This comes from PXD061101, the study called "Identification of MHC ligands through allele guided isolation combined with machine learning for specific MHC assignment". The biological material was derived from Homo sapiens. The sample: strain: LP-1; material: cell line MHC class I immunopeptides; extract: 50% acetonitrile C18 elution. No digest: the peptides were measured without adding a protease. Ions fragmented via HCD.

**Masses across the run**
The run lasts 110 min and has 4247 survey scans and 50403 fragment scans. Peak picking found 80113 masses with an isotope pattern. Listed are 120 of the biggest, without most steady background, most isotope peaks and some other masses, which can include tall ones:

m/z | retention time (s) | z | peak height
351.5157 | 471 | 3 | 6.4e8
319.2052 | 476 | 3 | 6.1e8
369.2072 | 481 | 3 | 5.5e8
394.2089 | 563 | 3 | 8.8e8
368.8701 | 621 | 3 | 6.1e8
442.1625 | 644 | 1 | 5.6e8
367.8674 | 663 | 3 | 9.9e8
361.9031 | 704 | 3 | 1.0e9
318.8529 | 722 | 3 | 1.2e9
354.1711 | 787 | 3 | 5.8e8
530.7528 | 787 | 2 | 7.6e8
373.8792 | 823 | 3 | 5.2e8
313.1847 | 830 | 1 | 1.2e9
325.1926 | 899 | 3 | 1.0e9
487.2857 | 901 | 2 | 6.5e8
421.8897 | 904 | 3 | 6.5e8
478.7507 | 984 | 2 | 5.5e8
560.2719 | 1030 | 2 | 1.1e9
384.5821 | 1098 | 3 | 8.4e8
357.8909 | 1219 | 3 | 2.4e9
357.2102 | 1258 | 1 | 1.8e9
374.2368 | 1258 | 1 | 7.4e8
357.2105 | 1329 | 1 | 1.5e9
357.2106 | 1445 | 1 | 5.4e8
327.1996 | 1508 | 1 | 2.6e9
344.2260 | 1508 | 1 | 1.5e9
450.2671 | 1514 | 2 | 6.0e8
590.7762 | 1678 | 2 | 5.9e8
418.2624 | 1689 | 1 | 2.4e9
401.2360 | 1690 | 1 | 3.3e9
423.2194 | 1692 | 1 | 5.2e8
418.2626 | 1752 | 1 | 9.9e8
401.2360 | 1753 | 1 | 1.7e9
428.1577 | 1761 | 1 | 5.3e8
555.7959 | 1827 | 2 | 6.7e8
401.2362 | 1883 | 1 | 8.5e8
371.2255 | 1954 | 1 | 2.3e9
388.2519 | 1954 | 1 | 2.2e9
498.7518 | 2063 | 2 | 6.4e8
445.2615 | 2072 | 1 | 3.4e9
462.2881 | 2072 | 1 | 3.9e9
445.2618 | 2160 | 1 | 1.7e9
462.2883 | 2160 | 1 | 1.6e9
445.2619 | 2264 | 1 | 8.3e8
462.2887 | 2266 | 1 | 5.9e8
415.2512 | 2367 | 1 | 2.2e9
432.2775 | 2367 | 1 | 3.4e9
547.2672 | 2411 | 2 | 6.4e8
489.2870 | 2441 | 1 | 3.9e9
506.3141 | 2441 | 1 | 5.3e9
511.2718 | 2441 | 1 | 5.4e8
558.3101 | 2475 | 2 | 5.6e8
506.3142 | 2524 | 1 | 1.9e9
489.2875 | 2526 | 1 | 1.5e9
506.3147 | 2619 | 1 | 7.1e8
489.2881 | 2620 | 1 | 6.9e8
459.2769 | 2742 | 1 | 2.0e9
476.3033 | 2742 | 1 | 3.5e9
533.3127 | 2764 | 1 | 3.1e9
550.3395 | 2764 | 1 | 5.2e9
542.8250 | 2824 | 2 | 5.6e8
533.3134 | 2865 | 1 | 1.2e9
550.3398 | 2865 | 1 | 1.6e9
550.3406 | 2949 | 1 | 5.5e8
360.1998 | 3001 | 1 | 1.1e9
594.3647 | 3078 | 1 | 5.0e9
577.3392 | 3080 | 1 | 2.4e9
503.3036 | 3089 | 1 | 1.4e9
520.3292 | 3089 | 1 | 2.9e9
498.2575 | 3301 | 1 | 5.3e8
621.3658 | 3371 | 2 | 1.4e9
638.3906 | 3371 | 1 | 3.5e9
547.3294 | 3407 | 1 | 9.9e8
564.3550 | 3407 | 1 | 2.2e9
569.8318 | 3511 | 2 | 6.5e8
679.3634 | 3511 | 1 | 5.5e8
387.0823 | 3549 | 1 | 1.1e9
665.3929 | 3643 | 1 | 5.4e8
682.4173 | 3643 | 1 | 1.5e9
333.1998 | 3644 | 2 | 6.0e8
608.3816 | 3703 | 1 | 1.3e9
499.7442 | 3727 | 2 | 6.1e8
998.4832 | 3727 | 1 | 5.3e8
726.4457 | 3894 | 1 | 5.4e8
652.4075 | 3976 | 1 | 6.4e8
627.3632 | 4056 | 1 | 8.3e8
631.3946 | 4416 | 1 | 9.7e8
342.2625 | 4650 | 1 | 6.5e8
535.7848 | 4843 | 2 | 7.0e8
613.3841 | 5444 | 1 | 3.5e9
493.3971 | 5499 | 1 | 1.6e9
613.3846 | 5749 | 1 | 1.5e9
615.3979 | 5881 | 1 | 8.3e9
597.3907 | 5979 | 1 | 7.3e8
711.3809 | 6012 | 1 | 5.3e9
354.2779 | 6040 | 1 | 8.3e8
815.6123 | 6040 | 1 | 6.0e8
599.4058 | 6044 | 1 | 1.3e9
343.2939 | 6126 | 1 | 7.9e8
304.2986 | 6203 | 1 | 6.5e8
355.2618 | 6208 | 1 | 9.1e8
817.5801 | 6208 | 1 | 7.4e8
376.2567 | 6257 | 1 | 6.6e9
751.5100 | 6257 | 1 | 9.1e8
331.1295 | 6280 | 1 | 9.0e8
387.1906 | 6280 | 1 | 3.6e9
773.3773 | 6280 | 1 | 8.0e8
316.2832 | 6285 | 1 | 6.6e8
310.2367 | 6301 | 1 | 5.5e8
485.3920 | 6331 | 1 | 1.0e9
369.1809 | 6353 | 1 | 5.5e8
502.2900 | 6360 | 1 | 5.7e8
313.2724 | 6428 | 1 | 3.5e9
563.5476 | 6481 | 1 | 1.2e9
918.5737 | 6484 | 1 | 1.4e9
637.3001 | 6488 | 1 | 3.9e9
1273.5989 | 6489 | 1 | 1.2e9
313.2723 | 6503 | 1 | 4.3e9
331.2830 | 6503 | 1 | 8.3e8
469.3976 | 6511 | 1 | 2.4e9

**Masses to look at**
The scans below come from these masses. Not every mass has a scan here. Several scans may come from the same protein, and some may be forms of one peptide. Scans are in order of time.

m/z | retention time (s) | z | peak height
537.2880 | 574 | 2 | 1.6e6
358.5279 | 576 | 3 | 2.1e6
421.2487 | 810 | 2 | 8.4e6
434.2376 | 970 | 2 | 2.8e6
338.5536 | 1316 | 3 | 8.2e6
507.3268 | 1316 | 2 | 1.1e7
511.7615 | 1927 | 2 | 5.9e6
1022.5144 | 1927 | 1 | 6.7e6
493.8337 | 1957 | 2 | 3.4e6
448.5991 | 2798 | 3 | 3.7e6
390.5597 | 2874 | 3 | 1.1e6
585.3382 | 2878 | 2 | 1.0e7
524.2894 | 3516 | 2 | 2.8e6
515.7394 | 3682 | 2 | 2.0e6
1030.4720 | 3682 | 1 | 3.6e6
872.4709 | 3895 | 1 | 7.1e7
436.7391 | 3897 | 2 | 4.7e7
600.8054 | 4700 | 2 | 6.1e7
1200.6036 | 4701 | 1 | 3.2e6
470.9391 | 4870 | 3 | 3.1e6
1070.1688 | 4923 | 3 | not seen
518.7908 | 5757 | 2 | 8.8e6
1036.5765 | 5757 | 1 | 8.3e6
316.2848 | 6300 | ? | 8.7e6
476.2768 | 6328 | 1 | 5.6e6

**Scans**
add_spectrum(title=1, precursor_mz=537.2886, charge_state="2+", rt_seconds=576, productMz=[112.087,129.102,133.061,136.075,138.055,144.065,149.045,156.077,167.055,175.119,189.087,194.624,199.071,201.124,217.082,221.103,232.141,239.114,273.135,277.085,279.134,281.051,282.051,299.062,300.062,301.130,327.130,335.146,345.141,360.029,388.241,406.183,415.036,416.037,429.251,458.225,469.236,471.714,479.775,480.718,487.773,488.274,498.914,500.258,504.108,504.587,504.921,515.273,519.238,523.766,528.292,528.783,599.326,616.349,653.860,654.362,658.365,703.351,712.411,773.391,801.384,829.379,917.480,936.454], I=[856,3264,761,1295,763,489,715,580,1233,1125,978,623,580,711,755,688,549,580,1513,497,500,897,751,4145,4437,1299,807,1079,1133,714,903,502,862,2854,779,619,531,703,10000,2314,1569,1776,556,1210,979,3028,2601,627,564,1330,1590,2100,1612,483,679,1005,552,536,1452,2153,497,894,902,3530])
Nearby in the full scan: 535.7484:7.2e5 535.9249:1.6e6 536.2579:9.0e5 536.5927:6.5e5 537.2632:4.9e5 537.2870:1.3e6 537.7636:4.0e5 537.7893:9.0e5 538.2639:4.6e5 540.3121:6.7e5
Call: DTQLVERGR
Posterior probability: 0.99
Interpreted peaks: imm(R-NH3) = 112.087, y1 = 175.119, a2 = 189.087, b2-H2O = 199.071, b2 = 217.082, y2 = 232.141, b3-H2O = 327.130, b3 = 345.141, y3 = 388.241, y7++ = 429.251, b4 = 458.225, y8++ = 479.775, y4-NH3 = 500.258, y5-NH3 = 599.326, y5 = 616.349, y6-NH3 = 712.411

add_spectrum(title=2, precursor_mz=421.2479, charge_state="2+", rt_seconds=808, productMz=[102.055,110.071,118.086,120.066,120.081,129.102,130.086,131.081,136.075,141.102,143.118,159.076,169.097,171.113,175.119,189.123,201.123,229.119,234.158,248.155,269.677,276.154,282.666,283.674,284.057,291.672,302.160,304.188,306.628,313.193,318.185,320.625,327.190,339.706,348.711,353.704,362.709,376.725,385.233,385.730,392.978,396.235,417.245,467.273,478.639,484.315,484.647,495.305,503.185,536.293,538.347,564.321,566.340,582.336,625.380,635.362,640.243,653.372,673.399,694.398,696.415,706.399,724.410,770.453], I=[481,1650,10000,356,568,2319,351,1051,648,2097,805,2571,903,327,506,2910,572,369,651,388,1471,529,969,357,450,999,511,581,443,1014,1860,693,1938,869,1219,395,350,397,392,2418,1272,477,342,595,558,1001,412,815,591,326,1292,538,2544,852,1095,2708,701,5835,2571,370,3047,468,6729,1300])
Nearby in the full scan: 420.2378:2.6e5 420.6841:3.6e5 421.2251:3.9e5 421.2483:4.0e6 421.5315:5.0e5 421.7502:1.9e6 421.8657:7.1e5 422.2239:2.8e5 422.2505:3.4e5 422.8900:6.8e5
Call: APARAVSAV
Posterior probability: 0.99
Interpreted peaks: y1 = 118.086, int SA-CO = 131.081, a2 = 141.102, int SA = 159.076, b2 = 169.097, y2-H2O = 171.113, y2 = 189.123, y3 = 276.154, b6++ = 283.674, b7-H2O++ = 318.185, b7++ = 327.190, b8-H2O++ = 353.704, b8++ = 362.709, y8-H2O++ = 376.725, y8++ = 385.730, b4 = 396.235, b5 = 467.273, int PARAV = 495.305, a6 = 538.347, b6 = 566.340, int PARAVS = 582.336, a7 = 625.380, b7-H2O = 635.362, b7 = 653.372, y7 = 673.399, a8 = 696.415, b8-H2O = 706.399, b8 = 724.410, y8 = 770.453

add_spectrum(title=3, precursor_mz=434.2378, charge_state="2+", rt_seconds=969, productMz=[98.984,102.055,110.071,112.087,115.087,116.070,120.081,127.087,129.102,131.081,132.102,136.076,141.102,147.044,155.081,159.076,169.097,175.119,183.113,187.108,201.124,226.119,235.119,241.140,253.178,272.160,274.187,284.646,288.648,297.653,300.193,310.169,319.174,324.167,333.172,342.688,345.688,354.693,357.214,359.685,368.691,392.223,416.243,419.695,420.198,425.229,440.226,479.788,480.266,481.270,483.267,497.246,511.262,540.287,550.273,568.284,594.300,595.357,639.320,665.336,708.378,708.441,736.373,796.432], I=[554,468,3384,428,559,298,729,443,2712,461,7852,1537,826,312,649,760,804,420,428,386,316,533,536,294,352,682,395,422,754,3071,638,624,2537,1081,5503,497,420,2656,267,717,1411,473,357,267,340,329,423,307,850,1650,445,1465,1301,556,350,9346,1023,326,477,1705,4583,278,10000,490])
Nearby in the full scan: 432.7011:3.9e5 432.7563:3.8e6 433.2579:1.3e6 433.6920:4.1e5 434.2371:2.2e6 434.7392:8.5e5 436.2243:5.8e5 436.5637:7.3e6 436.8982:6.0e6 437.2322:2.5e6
Call: APRGEGPAI
Posterior probability: 0.99
Interpreted peaks: imm(E) = 102.055, imm(R-NH3) = 112.087, int GP-CO = 127.087, y1 = 132.102, a2 = 141.102, int GP = 155.081, b2 = 169.097, int GPA = 226.119, b6++ = 284.646, y3 = 300.193, b7-H2O++ = 324.167, b7++ = 333.172, y4 = 357.214, b8-H2O++ = 359.685, b8++ = 368.691, precursor-H2O++ = 425.229, int PRGE = 440.226, a5 = 483.267, int PRGEG = 497.246, b5 = 511.262, a6 = 540.287, b6-H2O = 550.273, b6 = 568.284, int PRGEGP = 594.300, b7 = 665.336, a8 = 708.378, b8 = 736.373, y8 = 796.432

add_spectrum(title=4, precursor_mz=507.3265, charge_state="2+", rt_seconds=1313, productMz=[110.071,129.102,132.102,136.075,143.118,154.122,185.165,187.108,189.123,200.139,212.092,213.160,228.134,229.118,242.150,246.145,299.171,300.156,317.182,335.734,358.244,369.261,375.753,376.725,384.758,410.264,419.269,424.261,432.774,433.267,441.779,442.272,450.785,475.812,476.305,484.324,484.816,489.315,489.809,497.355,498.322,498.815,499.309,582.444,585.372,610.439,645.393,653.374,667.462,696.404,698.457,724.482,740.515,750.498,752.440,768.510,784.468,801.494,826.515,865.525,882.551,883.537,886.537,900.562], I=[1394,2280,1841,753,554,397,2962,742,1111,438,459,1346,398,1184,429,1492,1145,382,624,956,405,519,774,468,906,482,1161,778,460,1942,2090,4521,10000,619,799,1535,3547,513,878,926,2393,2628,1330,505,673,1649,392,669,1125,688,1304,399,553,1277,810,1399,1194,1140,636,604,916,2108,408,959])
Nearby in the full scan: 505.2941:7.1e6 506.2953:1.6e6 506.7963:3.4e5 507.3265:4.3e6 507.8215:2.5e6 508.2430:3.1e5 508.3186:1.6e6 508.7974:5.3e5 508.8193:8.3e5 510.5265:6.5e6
Call: IVRKIGTNL
Posterior probability: 0.98
Interpreted peaks: y1 = 132.102, a2 = 185.165, b2 = 213.160, y2-H2O = 228.134, y2-NH3 = 229.118, y2 = 246.145, b3 = 369.261, b7-H2O++ = 375.753, b7++ = 384.758, b8-H2O++ = 432.774, b8-NH3++ = 433.267, b8++ = 441.779, y8-NH3++ = 442.272, y8++ = 450.785, b4 = 497.355, precursor-H2O++ = 498.322, precursor-NH3++ = 498.815, a5 = 582.444, b5 = 610.439, y6 = 645.393, b6 = 667.462, a7 = 740.515, b7-H2O = 750.498, b7 = 768.510, y7-NH3 = 784.468, y7 = 801.494, b8-NH3 = 865.525, b8 = 882.551, y8-NH3 = 883.537, y8 = 900.562

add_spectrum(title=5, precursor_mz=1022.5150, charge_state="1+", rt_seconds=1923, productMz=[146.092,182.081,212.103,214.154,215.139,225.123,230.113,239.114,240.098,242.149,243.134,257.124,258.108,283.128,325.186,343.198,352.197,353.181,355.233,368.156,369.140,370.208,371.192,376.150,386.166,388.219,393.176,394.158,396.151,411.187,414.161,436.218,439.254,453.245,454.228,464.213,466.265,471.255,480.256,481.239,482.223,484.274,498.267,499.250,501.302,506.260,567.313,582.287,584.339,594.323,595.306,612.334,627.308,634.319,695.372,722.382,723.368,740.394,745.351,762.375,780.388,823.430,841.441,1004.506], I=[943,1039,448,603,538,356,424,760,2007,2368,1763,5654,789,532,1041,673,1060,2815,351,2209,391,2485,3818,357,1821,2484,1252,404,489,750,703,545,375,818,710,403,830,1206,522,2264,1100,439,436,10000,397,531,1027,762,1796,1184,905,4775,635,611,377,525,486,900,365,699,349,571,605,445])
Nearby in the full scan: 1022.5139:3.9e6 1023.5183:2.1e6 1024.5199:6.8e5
Call: IEQQIQTY
Posterior probability: 0.99
Interpreted peaks: y1 = 182.081, int QT-H2O = 212.103, int QI-CO = 214.154, a2 = 215.139, int QT = 230.113, int EQ-H2O = 240.098, int QI = 242.149, b2 = 243.134, int QQ = 257.124, int EQ = 258.108, y2 = 283.128, a3 = 343.198, int EQQ-H2O = 368.156, int QQI = 370.208, b3 = 371.192, int EQQ = 386.166, y3-H2O = 393.176, y3 = 411.187, a4 = 471.255, b4-H2O = 481.239, b4-NH3 = 482.223, int QQIQ = 498.267, b4 = 499.250, y4-H2O = 506.260, a5 = 584.339, b5-H2O = 594.323, b5-NH3 = 595.306, b5 = 612.334, y5-H2O = 634.319, b6-H2O = 722.382, b6-NH3 = 723.368, b6 = 740.394, y6-H2O = 762.375, y6 = 780.388, b7-H2O = 823.430, b7 = 841.441, precursor-H2O = 1004.506

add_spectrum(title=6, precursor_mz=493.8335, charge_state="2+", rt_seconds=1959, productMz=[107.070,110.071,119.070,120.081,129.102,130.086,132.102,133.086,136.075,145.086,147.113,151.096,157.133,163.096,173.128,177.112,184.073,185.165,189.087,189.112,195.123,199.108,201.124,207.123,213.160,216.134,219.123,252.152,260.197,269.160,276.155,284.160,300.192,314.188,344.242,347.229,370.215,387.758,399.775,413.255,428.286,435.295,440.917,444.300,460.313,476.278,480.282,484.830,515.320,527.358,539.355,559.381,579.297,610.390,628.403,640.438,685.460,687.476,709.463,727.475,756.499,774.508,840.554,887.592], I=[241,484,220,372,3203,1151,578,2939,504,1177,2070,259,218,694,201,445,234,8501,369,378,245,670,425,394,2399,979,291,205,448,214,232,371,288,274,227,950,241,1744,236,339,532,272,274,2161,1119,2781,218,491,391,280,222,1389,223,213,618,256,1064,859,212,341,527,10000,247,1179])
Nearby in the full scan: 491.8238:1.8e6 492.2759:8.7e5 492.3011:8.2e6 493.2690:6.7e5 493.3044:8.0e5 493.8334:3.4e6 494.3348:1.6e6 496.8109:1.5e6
Call: VLKVLSSLK
Posterior probability: 0.65
Other contenders: VLSSVKIKL (0.15); VLKVSLSLK (0.10)
Interpreted peaks, assuming the first: y1-H2O = 129.102, y1-NH3 = 130.086, y1 = 147.113, int LS-CO = 173.128, a2 = 185.165, int LS = 201.124, b2 = 213.160, y2 = 260.197, int VLS = 300.192, y3 = 347.229, y7++ = 387.758, int KVLS = 428.286, y8-H2O++ = 435.295, y8++ = 444.300, precursor-H2O++ = 484.830, y6-H2O = 628.403, b6 = 640.438, b7-H2O = 709.463, b7 = 727.475, y7-H2O = 756.499, y7 = 774.508, b8 = 840.554, y8 = 887.592

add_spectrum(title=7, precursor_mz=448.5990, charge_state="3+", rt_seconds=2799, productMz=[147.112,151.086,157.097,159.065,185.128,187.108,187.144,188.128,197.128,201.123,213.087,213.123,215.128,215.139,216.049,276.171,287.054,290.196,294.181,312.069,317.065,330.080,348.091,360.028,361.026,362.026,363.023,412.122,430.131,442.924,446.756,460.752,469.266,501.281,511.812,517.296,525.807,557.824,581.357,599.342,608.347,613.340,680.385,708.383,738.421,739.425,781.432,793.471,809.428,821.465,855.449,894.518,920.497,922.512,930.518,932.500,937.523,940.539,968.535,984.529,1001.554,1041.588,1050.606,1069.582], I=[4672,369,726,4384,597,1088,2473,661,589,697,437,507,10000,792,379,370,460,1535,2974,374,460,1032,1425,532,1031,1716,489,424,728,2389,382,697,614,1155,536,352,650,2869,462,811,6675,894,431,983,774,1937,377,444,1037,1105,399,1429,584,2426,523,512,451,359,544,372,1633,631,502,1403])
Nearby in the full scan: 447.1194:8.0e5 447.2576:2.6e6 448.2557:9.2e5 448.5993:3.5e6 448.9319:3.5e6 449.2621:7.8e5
Call: KTLAYRGFIFK
Posterior probability: 0.99
Interpreted peaks: y1 = 147.112, b2-NH3 = 213.123, y2-H2O = 276.171, y2 = 294.181, precursor-NH3+++ = 442.924, b8-NH3++ = 460.752, b8++ = 469.266, y8++ = 501.281, b9-NH3++ = 517.296, b9++ = 525.807, y9++ = 557.824, b10++ = 599.342, y10++ = 608.347, b8-NH3 = 920.497, y7 = 930.518, b8 = 937.523, y8-NH3 = 984.529, y8 = 1001.554, b9 = 1050.606

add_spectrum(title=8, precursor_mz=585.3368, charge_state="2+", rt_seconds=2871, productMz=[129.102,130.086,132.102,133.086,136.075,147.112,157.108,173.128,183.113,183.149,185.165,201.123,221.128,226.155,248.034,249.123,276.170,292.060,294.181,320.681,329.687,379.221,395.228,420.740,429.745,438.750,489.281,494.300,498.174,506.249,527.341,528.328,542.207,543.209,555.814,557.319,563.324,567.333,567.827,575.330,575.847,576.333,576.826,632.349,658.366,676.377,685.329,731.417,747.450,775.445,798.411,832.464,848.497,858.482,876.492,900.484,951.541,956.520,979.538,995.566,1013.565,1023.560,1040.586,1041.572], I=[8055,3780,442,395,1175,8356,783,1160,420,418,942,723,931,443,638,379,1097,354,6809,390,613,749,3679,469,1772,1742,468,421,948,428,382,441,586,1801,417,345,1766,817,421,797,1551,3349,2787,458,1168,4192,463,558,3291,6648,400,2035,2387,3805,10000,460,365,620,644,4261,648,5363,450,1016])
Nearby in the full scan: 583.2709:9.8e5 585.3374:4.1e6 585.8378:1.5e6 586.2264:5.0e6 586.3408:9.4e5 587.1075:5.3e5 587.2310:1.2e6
Call: RLFGTTVTFK
Posterior probability: 0.99
Interpreted peaks: y1-H2O = 129.102, y1-NH3 = 130.086, y1 = 147.112, int TV-CO = 173.128, int TV-H2O = 183.113, int TV = 201.123, int TF-CO = 221.128, int TF = 249.123, y2-H2O = 276.170, y2 = 294.181, b6-H2O++ = 329.687, b7-H2O++ = 379.221, y3 = 395.228, b8-H2O++ = 429.745, b8++ = 438.750, y4 = 494.300, b5-H2O = 557.319, b5 = 575.330, precursor-H2O++ = 576.333, precursor-NH3++ = 576.826, b6-H2O = 658.366, b6 = 676.377, a7 = 747.450, b7 = 775.445, a8 = 848.497, b8-H2O = 858.482, b8 = 876.492, y8 = 900.484, a9 = 995.566, y9 = 1013.565, b9 = 1023.560

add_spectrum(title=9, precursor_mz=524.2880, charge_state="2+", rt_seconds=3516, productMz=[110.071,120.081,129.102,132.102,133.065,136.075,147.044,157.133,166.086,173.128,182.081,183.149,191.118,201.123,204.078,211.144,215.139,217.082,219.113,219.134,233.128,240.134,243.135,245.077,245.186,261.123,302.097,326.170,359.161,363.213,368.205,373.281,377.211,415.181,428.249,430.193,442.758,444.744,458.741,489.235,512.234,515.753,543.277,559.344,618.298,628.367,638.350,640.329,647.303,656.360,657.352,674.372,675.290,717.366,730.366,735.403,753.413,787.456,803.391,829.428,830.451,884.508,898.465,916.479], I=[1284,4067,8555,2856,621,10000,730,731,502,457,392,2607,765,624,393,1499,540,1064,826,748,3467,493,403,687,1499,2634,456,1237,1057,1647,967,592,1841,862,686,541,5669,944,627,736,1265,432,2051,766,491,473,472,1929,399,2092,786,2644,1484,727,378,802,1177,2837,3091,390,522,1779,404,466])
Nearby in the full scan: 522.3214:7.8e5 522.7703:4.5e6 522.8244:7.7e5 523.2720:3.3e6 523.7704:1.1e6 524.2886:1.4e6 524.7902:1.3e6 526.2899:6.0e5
Call: YPLDGEKIL
Posterior probability: 0.99
Interpreted peaks: y1 = 132.102, imm(Y) = 136.075, int PL-CO = 183.149, int PL = 211.144, a2 = 233.128, y2 = 245.186, b2 = 261.123, int DGE = 302.097, int PLD = 326.170, y3 = 373.281, int LDGE = 415.181, int GEKI = 428.249, int DGEK = 430.193, y8++ = 442.758, b8++ = 458.741, b4 = 489.235, int PLDGE = 512.234, y5 = 559.344, int PLDGEK = 640.329, y6-H2O = 656.360, y6 = 674.372, y7 = 787.456, b7 = 803.391, y8 = 884.508, b8-H2O = 898.465, b8 = 916.479

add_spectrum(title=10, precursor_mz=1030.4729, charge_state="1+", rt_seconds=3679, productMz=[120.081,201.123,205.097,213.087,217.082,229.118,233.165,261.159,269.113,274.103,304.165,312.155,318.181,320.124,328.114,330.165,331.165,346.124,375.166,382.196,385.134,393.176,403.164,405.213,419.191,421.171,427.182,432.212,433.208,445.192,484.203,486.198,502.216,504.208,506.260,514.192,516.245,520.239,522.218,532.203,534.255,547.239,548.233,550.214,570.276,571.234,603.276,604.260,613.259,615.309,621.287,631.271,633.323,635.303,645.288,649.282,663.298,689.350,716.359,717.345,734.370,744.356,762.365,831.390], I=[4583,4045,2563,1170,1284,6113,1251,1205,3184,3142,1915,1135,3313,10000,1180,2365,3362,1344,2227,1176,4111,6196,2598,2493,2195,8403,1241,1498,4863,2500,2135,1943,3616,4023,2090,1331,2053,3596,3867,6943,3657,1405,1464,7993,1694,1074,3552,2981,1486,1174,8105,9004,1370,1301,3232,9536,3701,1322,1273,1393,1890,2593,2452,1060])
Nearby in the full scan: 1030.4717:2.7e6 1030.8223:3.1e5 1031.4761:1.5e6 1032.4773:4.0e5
Call: VETDGFISY
Posterior probability: 0.99
Interpreted peaks: imm(F) = 120.081, a2 = 201.123, b2 = 229.118, y2 = 269.113, int TDG = 274.103, int GFI = 318.181, int DGF = 320.124, int ETD-H2O = 328.114, b3 = 330.165, int ETD = 346.124, y3 = 382.196, int GFIS = 405.213, int TDGF = 421.171, b4-H2O = 427.182, int DGFI = 433.208, b4 = 445.192, b5-H2O = 484.203, b5 = 502.216, a6 = 621.287, b6-H2O = 631.271, b6 = 649.282, a7 = 734.370, b7-H2O = 744.356, b7 = 762.365, b8-H2O = 831.390

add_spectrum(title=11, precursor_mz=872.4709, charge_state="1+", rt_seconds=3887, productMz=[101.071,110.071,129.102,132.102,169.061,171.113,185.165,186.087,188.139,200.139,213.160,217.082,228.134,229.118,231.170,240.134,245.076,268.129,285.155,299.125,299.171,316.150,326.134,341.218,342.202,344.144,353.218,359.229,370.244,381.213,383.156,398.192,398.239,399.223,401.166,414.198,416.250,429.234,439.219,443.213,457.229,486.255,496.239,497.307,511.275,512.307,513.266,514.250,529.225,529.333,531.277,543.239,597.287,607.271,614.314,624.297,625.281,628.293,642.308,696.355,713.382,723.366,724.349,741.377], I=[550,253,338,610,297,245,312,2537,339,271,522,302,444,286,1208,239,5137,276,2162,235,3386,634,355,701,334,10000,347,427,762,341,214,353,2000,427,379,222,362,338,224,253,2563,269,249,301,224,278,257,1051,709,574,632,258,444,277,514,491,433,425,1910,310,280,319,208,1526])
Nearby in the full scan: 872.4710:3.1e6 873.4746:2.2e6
Call: DEVIGQVL
Posterior probability: 0.99
Interpreted peaks: imm(Q) = 101.071, y1 = 132.102, int IG = 171.113, int GQ = 186.087, int QV-CO = 200.139, y2-H2O = 213.160, a2 = 217.082, int QV = 228.134, int EV = 229.118, y2 = 231.170, b2 = 245.076, int GQV = 285.155, int IGQ = 299.171, a3 = 316.150, y3-H2O = 341.218, int EVI = 342.202, b3 = 344.144, y3 = 359.229, y4-H2O = 398.239, y4-NH3 = 399.223, y4 = 416.250, a4 = 429.234, b4-H2O = 439.219, b4 = 457.229, a5 = 486.255, b5-H2O = 496.239, y5-NH3 = 512.307, b5 = 514.250, y5 = 529.333, a6 = 614.314, b6-H2O = 624.297, b6-NH3 = 625.281, b6 = 642.308, a7 = 713.382, b7-H2O = 723.366, b7-NH3 = 724.349, b7 = 741.377

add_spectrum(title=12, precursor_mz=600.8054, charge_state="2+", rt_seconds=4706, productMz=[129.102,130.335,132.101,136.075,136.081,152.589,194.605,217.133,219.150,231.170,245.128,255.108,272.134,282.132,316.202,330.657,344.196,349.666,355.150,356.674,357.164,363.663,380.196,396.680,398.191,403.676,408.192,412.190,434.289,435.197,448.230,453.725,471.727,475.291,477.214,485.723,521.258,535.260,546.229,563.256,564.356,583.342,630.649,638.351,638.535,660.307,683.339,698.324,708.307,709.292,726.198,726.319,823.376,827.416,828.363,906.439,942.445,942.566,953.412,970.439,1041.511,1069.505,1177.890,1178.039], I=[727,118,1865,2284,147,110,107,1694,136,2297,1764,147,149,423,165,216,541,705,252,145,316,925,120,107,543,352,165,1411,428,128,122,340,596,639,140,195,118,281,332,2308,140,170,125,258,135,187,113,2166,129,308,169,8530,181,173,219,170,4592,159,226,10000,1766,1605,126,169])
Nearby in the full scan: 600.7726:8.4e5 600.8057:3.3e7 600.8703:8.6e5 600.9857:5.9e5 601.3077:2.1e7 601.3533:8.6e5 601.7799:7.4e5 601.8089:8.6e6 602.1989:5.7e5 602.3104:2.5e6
Call: DRYQYPFVL
Posterior probability: 0.99
Interpreted peaks: y1 = 132.101, imm(Y) = 136.075, int PF-CO = 217.133, y2 = 231.170, int PF = 245.128, b2-NH3 = 255.108, b2 = 272.134, b4++ = 282.132, int PFV = 344.196, b5-NH3++ = 355.150, b5++ = 363.663, b6-NH3++ = 403.676, int YPF = 408.192, b6++ = 412.190, b3 = 435.197, int RYQ = 448.230, y4 = 475.291, b7-NH3++ = 477.214, b7++ = 485.723, b8++ = 535.260, b4-NH3 = 546.229, b4 = 563.256, y5 = 638.351, a5 = 698.324, b5-H2O = 708.307, b5-NH3 = 709.292, b5 = 726.319, b6 = 823.376, a7 = 942.445, b7-NH3 = 953.412, b7 = 970.439, a8 = 1041.511, b8 = 1069.505

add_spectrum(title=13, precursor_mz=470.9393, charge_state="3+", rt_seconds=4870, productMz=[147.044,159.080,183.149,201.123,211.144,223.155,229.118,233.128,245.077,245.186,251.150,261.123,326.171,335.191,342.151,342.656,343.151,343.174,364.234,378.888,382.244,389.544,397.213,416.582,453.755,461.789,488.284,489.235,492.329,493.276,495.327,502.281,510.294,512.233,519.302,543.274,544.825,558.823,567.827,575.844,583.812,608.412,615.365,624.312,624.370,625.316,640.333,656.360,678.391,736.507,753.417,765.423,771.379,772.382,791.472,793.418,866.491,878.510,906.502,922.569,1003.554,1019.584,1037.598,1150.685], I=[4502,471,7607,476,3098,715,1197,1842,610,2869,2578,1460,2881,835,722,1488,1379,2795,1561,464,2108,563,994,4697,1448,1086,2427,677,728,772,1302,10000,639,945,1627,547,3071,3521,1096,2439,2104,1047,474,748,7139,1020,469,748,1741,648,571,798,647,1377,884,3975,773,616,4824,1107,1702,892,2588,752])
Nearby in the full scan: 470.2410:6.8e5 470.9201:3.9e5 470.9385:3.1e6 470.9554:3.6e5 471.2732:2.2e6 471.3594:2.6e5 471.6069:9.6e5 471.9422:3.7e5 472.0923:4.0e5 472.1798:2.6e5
Relative to scan 9, the neutral mass is about 363.23 Da heavier. Shared peaks include scan 9's b2, b4 and y2. Shifted by that mass: that scan's y1 to 495.327 (y4 here), y3 to 736.507 (y6 here), y5 to 922.569 (y8 here), y6 to 1037.598 (y9 here), y7 to 1150.685 (y10 here).
Call: YPLDGEKILHIL
Posterior probability: 0.99
Interpreted peaks: a2 = 233.128, y2 = 245.186, b2 = 261.123, int PLD = 326.171, y3-H2O = 364.234, y3 = 382.244, y11+++ = 416.582, y8++ = 461.789, b4 = 489.235, int KILH = 492.329, y4 = 495.327, y9-H2O++ = 510.294, int PLDGE = 512.233, y9++ = 519.302, y10++ = 575.844, b10++ = 583.812, y5 = 608.412, y11-H2O++ = 615.365, y11++ = 624.370, int PLDGEK = 640.333, y6 = 736.507, y8 = 922.569, y9-H2O = 1019.584, y9 = 1037.598, y10 = 1150.685

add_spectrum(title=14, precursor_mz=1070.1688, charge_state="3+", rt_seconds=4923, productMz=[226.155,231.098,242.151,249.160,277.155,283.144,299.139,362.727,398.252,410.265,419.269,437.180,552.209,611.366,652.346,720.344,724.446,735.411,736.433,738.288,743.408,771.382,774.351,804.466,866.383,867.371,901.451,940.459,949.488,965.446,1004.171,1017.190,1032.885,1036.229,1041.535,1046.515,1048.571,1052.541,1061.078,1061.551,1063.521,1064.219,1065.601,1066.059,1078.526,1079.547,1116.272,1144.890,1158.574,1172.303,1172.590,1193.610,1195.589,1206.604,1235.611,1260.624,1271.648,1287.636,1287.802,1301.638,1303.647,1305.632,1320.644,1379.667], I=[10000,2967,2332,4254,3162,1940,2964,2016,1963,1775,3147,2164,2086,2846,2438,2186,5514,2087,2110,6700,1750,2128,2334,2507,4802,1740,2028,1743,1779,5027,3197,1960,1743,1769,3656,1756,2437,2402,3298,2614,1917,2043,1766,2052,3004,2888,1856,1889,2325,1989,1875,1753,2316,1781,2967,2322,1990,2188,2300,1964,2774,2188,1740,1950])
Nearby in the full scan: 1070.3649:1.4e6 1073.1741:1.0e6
Call: no reliable match

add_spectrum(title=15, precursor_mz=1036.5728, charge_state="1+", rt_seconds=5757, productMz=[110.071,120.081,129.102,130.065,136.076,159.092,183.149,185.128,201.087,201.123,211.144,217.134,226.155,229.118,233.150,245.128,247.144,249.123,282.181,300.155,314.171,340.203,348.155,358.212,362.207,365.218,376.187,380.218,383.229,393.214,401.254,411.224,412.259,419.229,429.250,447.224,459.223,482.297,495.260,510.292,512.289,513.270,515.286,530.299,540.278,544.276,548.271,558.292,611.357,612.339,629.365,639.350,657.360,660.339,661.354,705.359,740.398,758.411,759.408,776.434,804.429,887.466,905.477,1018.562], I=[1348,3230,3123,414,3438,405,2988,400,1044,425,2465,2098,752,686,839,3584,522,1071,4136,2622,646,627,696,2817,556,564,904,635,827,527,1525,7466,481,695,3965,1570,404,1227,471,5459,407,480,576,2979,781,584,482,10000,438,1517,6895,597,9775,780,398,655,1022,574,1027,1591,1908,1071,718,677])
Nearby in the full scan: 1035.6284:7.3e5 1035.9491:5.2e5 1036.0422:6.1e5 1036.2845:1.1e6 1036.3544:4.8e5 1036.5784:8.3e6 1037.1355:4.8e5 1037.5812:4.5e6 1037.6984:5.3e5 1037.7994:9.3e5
Call: FPIAEVFTL
Posterior probability: 0.99
Interpreted peaks: imm(F) = 120.081, a2 = 217.134, y2 = 233.150, b2 = 245.128, int PIA = 282.181, int AEV = 300.155, int IAE = 314.171, b3 = 358.212, y3-H2O = 362.207, int EVF = 376.187, y3 = 380.218, a4 = 401.254, int PIAE = 411.224, b4 = 429.250, int AEVF = 447.224, int PIAEV = 510.292, a5 = 530.299, b5-H2O = 540.278, b5 = 558.292, a6 = 629.365, b6-H2O = 639.350, b6 = 657.360, y6-H2O = 661.354, a7 = 776.434, b7 = 804.429, b8-H2O = 887.466, b8 = 905.477, precursor-H2O = 1018.562

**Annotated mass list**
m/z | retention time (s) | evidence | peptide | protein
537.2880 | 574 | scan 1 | DTQLVERGR | DIDO1
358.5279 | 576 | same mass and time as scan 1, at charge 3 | DTQLVERGR | DIDO1
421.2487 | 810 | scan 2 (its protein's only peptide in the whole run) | APARAVSAV | AP3S1 (or a close relative) (rests on one peptide)
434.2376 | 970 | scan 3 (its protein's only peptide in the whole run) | APRGEGPAI | PPFIA3 (rests on one peptide)
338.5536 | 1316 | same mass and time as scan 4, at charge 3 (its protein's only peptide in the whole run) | IVRKIGTNL | MTFR1 (rests on one peptide)
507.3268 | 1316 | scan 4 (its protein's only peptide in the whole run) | IVRKIGTNL | MTFR1 (rests on one peptide)
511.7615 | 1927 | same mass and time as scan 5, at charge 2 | IEQQIQTY | EXOC7
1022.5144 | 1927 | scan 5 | IEQQIQTY | EXOC7
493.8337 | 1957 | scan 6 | VLKVLSSLK (uncertain) | DIDO1, if the peptide is right
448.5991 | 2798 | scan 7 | KTLAYRGFIFK | ERI3
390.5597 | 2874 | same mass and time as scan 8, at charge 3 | RLFGTTVTFK | ATP6AP1
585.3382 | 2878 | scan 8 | RLFGTTVTFK | ATP6AP1
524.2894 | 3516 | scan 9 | YPLDGEKIL | ACTR10
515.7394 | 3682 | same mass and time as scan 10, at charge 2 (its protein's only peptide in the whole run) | VETDGFISY | POP4 (rests on one peptide)
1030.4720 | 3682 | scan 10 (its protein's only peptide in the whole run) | VETDGFISY | POP4 (rests on one peptide)
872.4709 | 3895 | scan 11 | DEVIGQVL | ATP6AP1
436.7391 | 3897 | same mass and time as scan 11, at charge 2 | DEVIGQVL | ATP6AP1
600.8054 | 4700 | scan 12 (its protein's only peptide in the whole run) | DRYQYPFVL | SGPP2 (rests on one peptide)
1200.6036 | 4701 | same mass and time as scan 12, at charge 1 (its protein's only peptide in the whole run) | DRYQYPFVL | SGPP2 (rests on one peptide)
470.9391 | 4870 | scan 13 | YPLDGEKILHIL | ACTR10
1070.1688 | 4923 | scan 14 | not assigned | -
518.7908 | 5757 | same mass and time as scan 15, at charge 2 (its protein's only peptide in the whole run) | FPIAEVFTL | HLA-DMA (rests on one peptide)
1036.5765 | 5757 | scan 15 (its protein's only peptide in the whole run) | FPIAEVFTL | HLA-DMA (rests on one peptide)
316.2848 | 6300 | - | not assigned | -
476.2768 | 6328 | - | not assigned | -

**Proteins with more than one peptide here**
- Scans 8 and 11: 2 peptides of V-type proton ATPase subunit S1 (ATP6AP1, Q15904). These scans cover residues 200-207 and 315-324 of its 470 residues.
- Scans 9 and 13: 2 peptides of Actin-related protein 10 (ACTR10, Q9NZ32). These scans cover residues 248-259 of its 417 residues.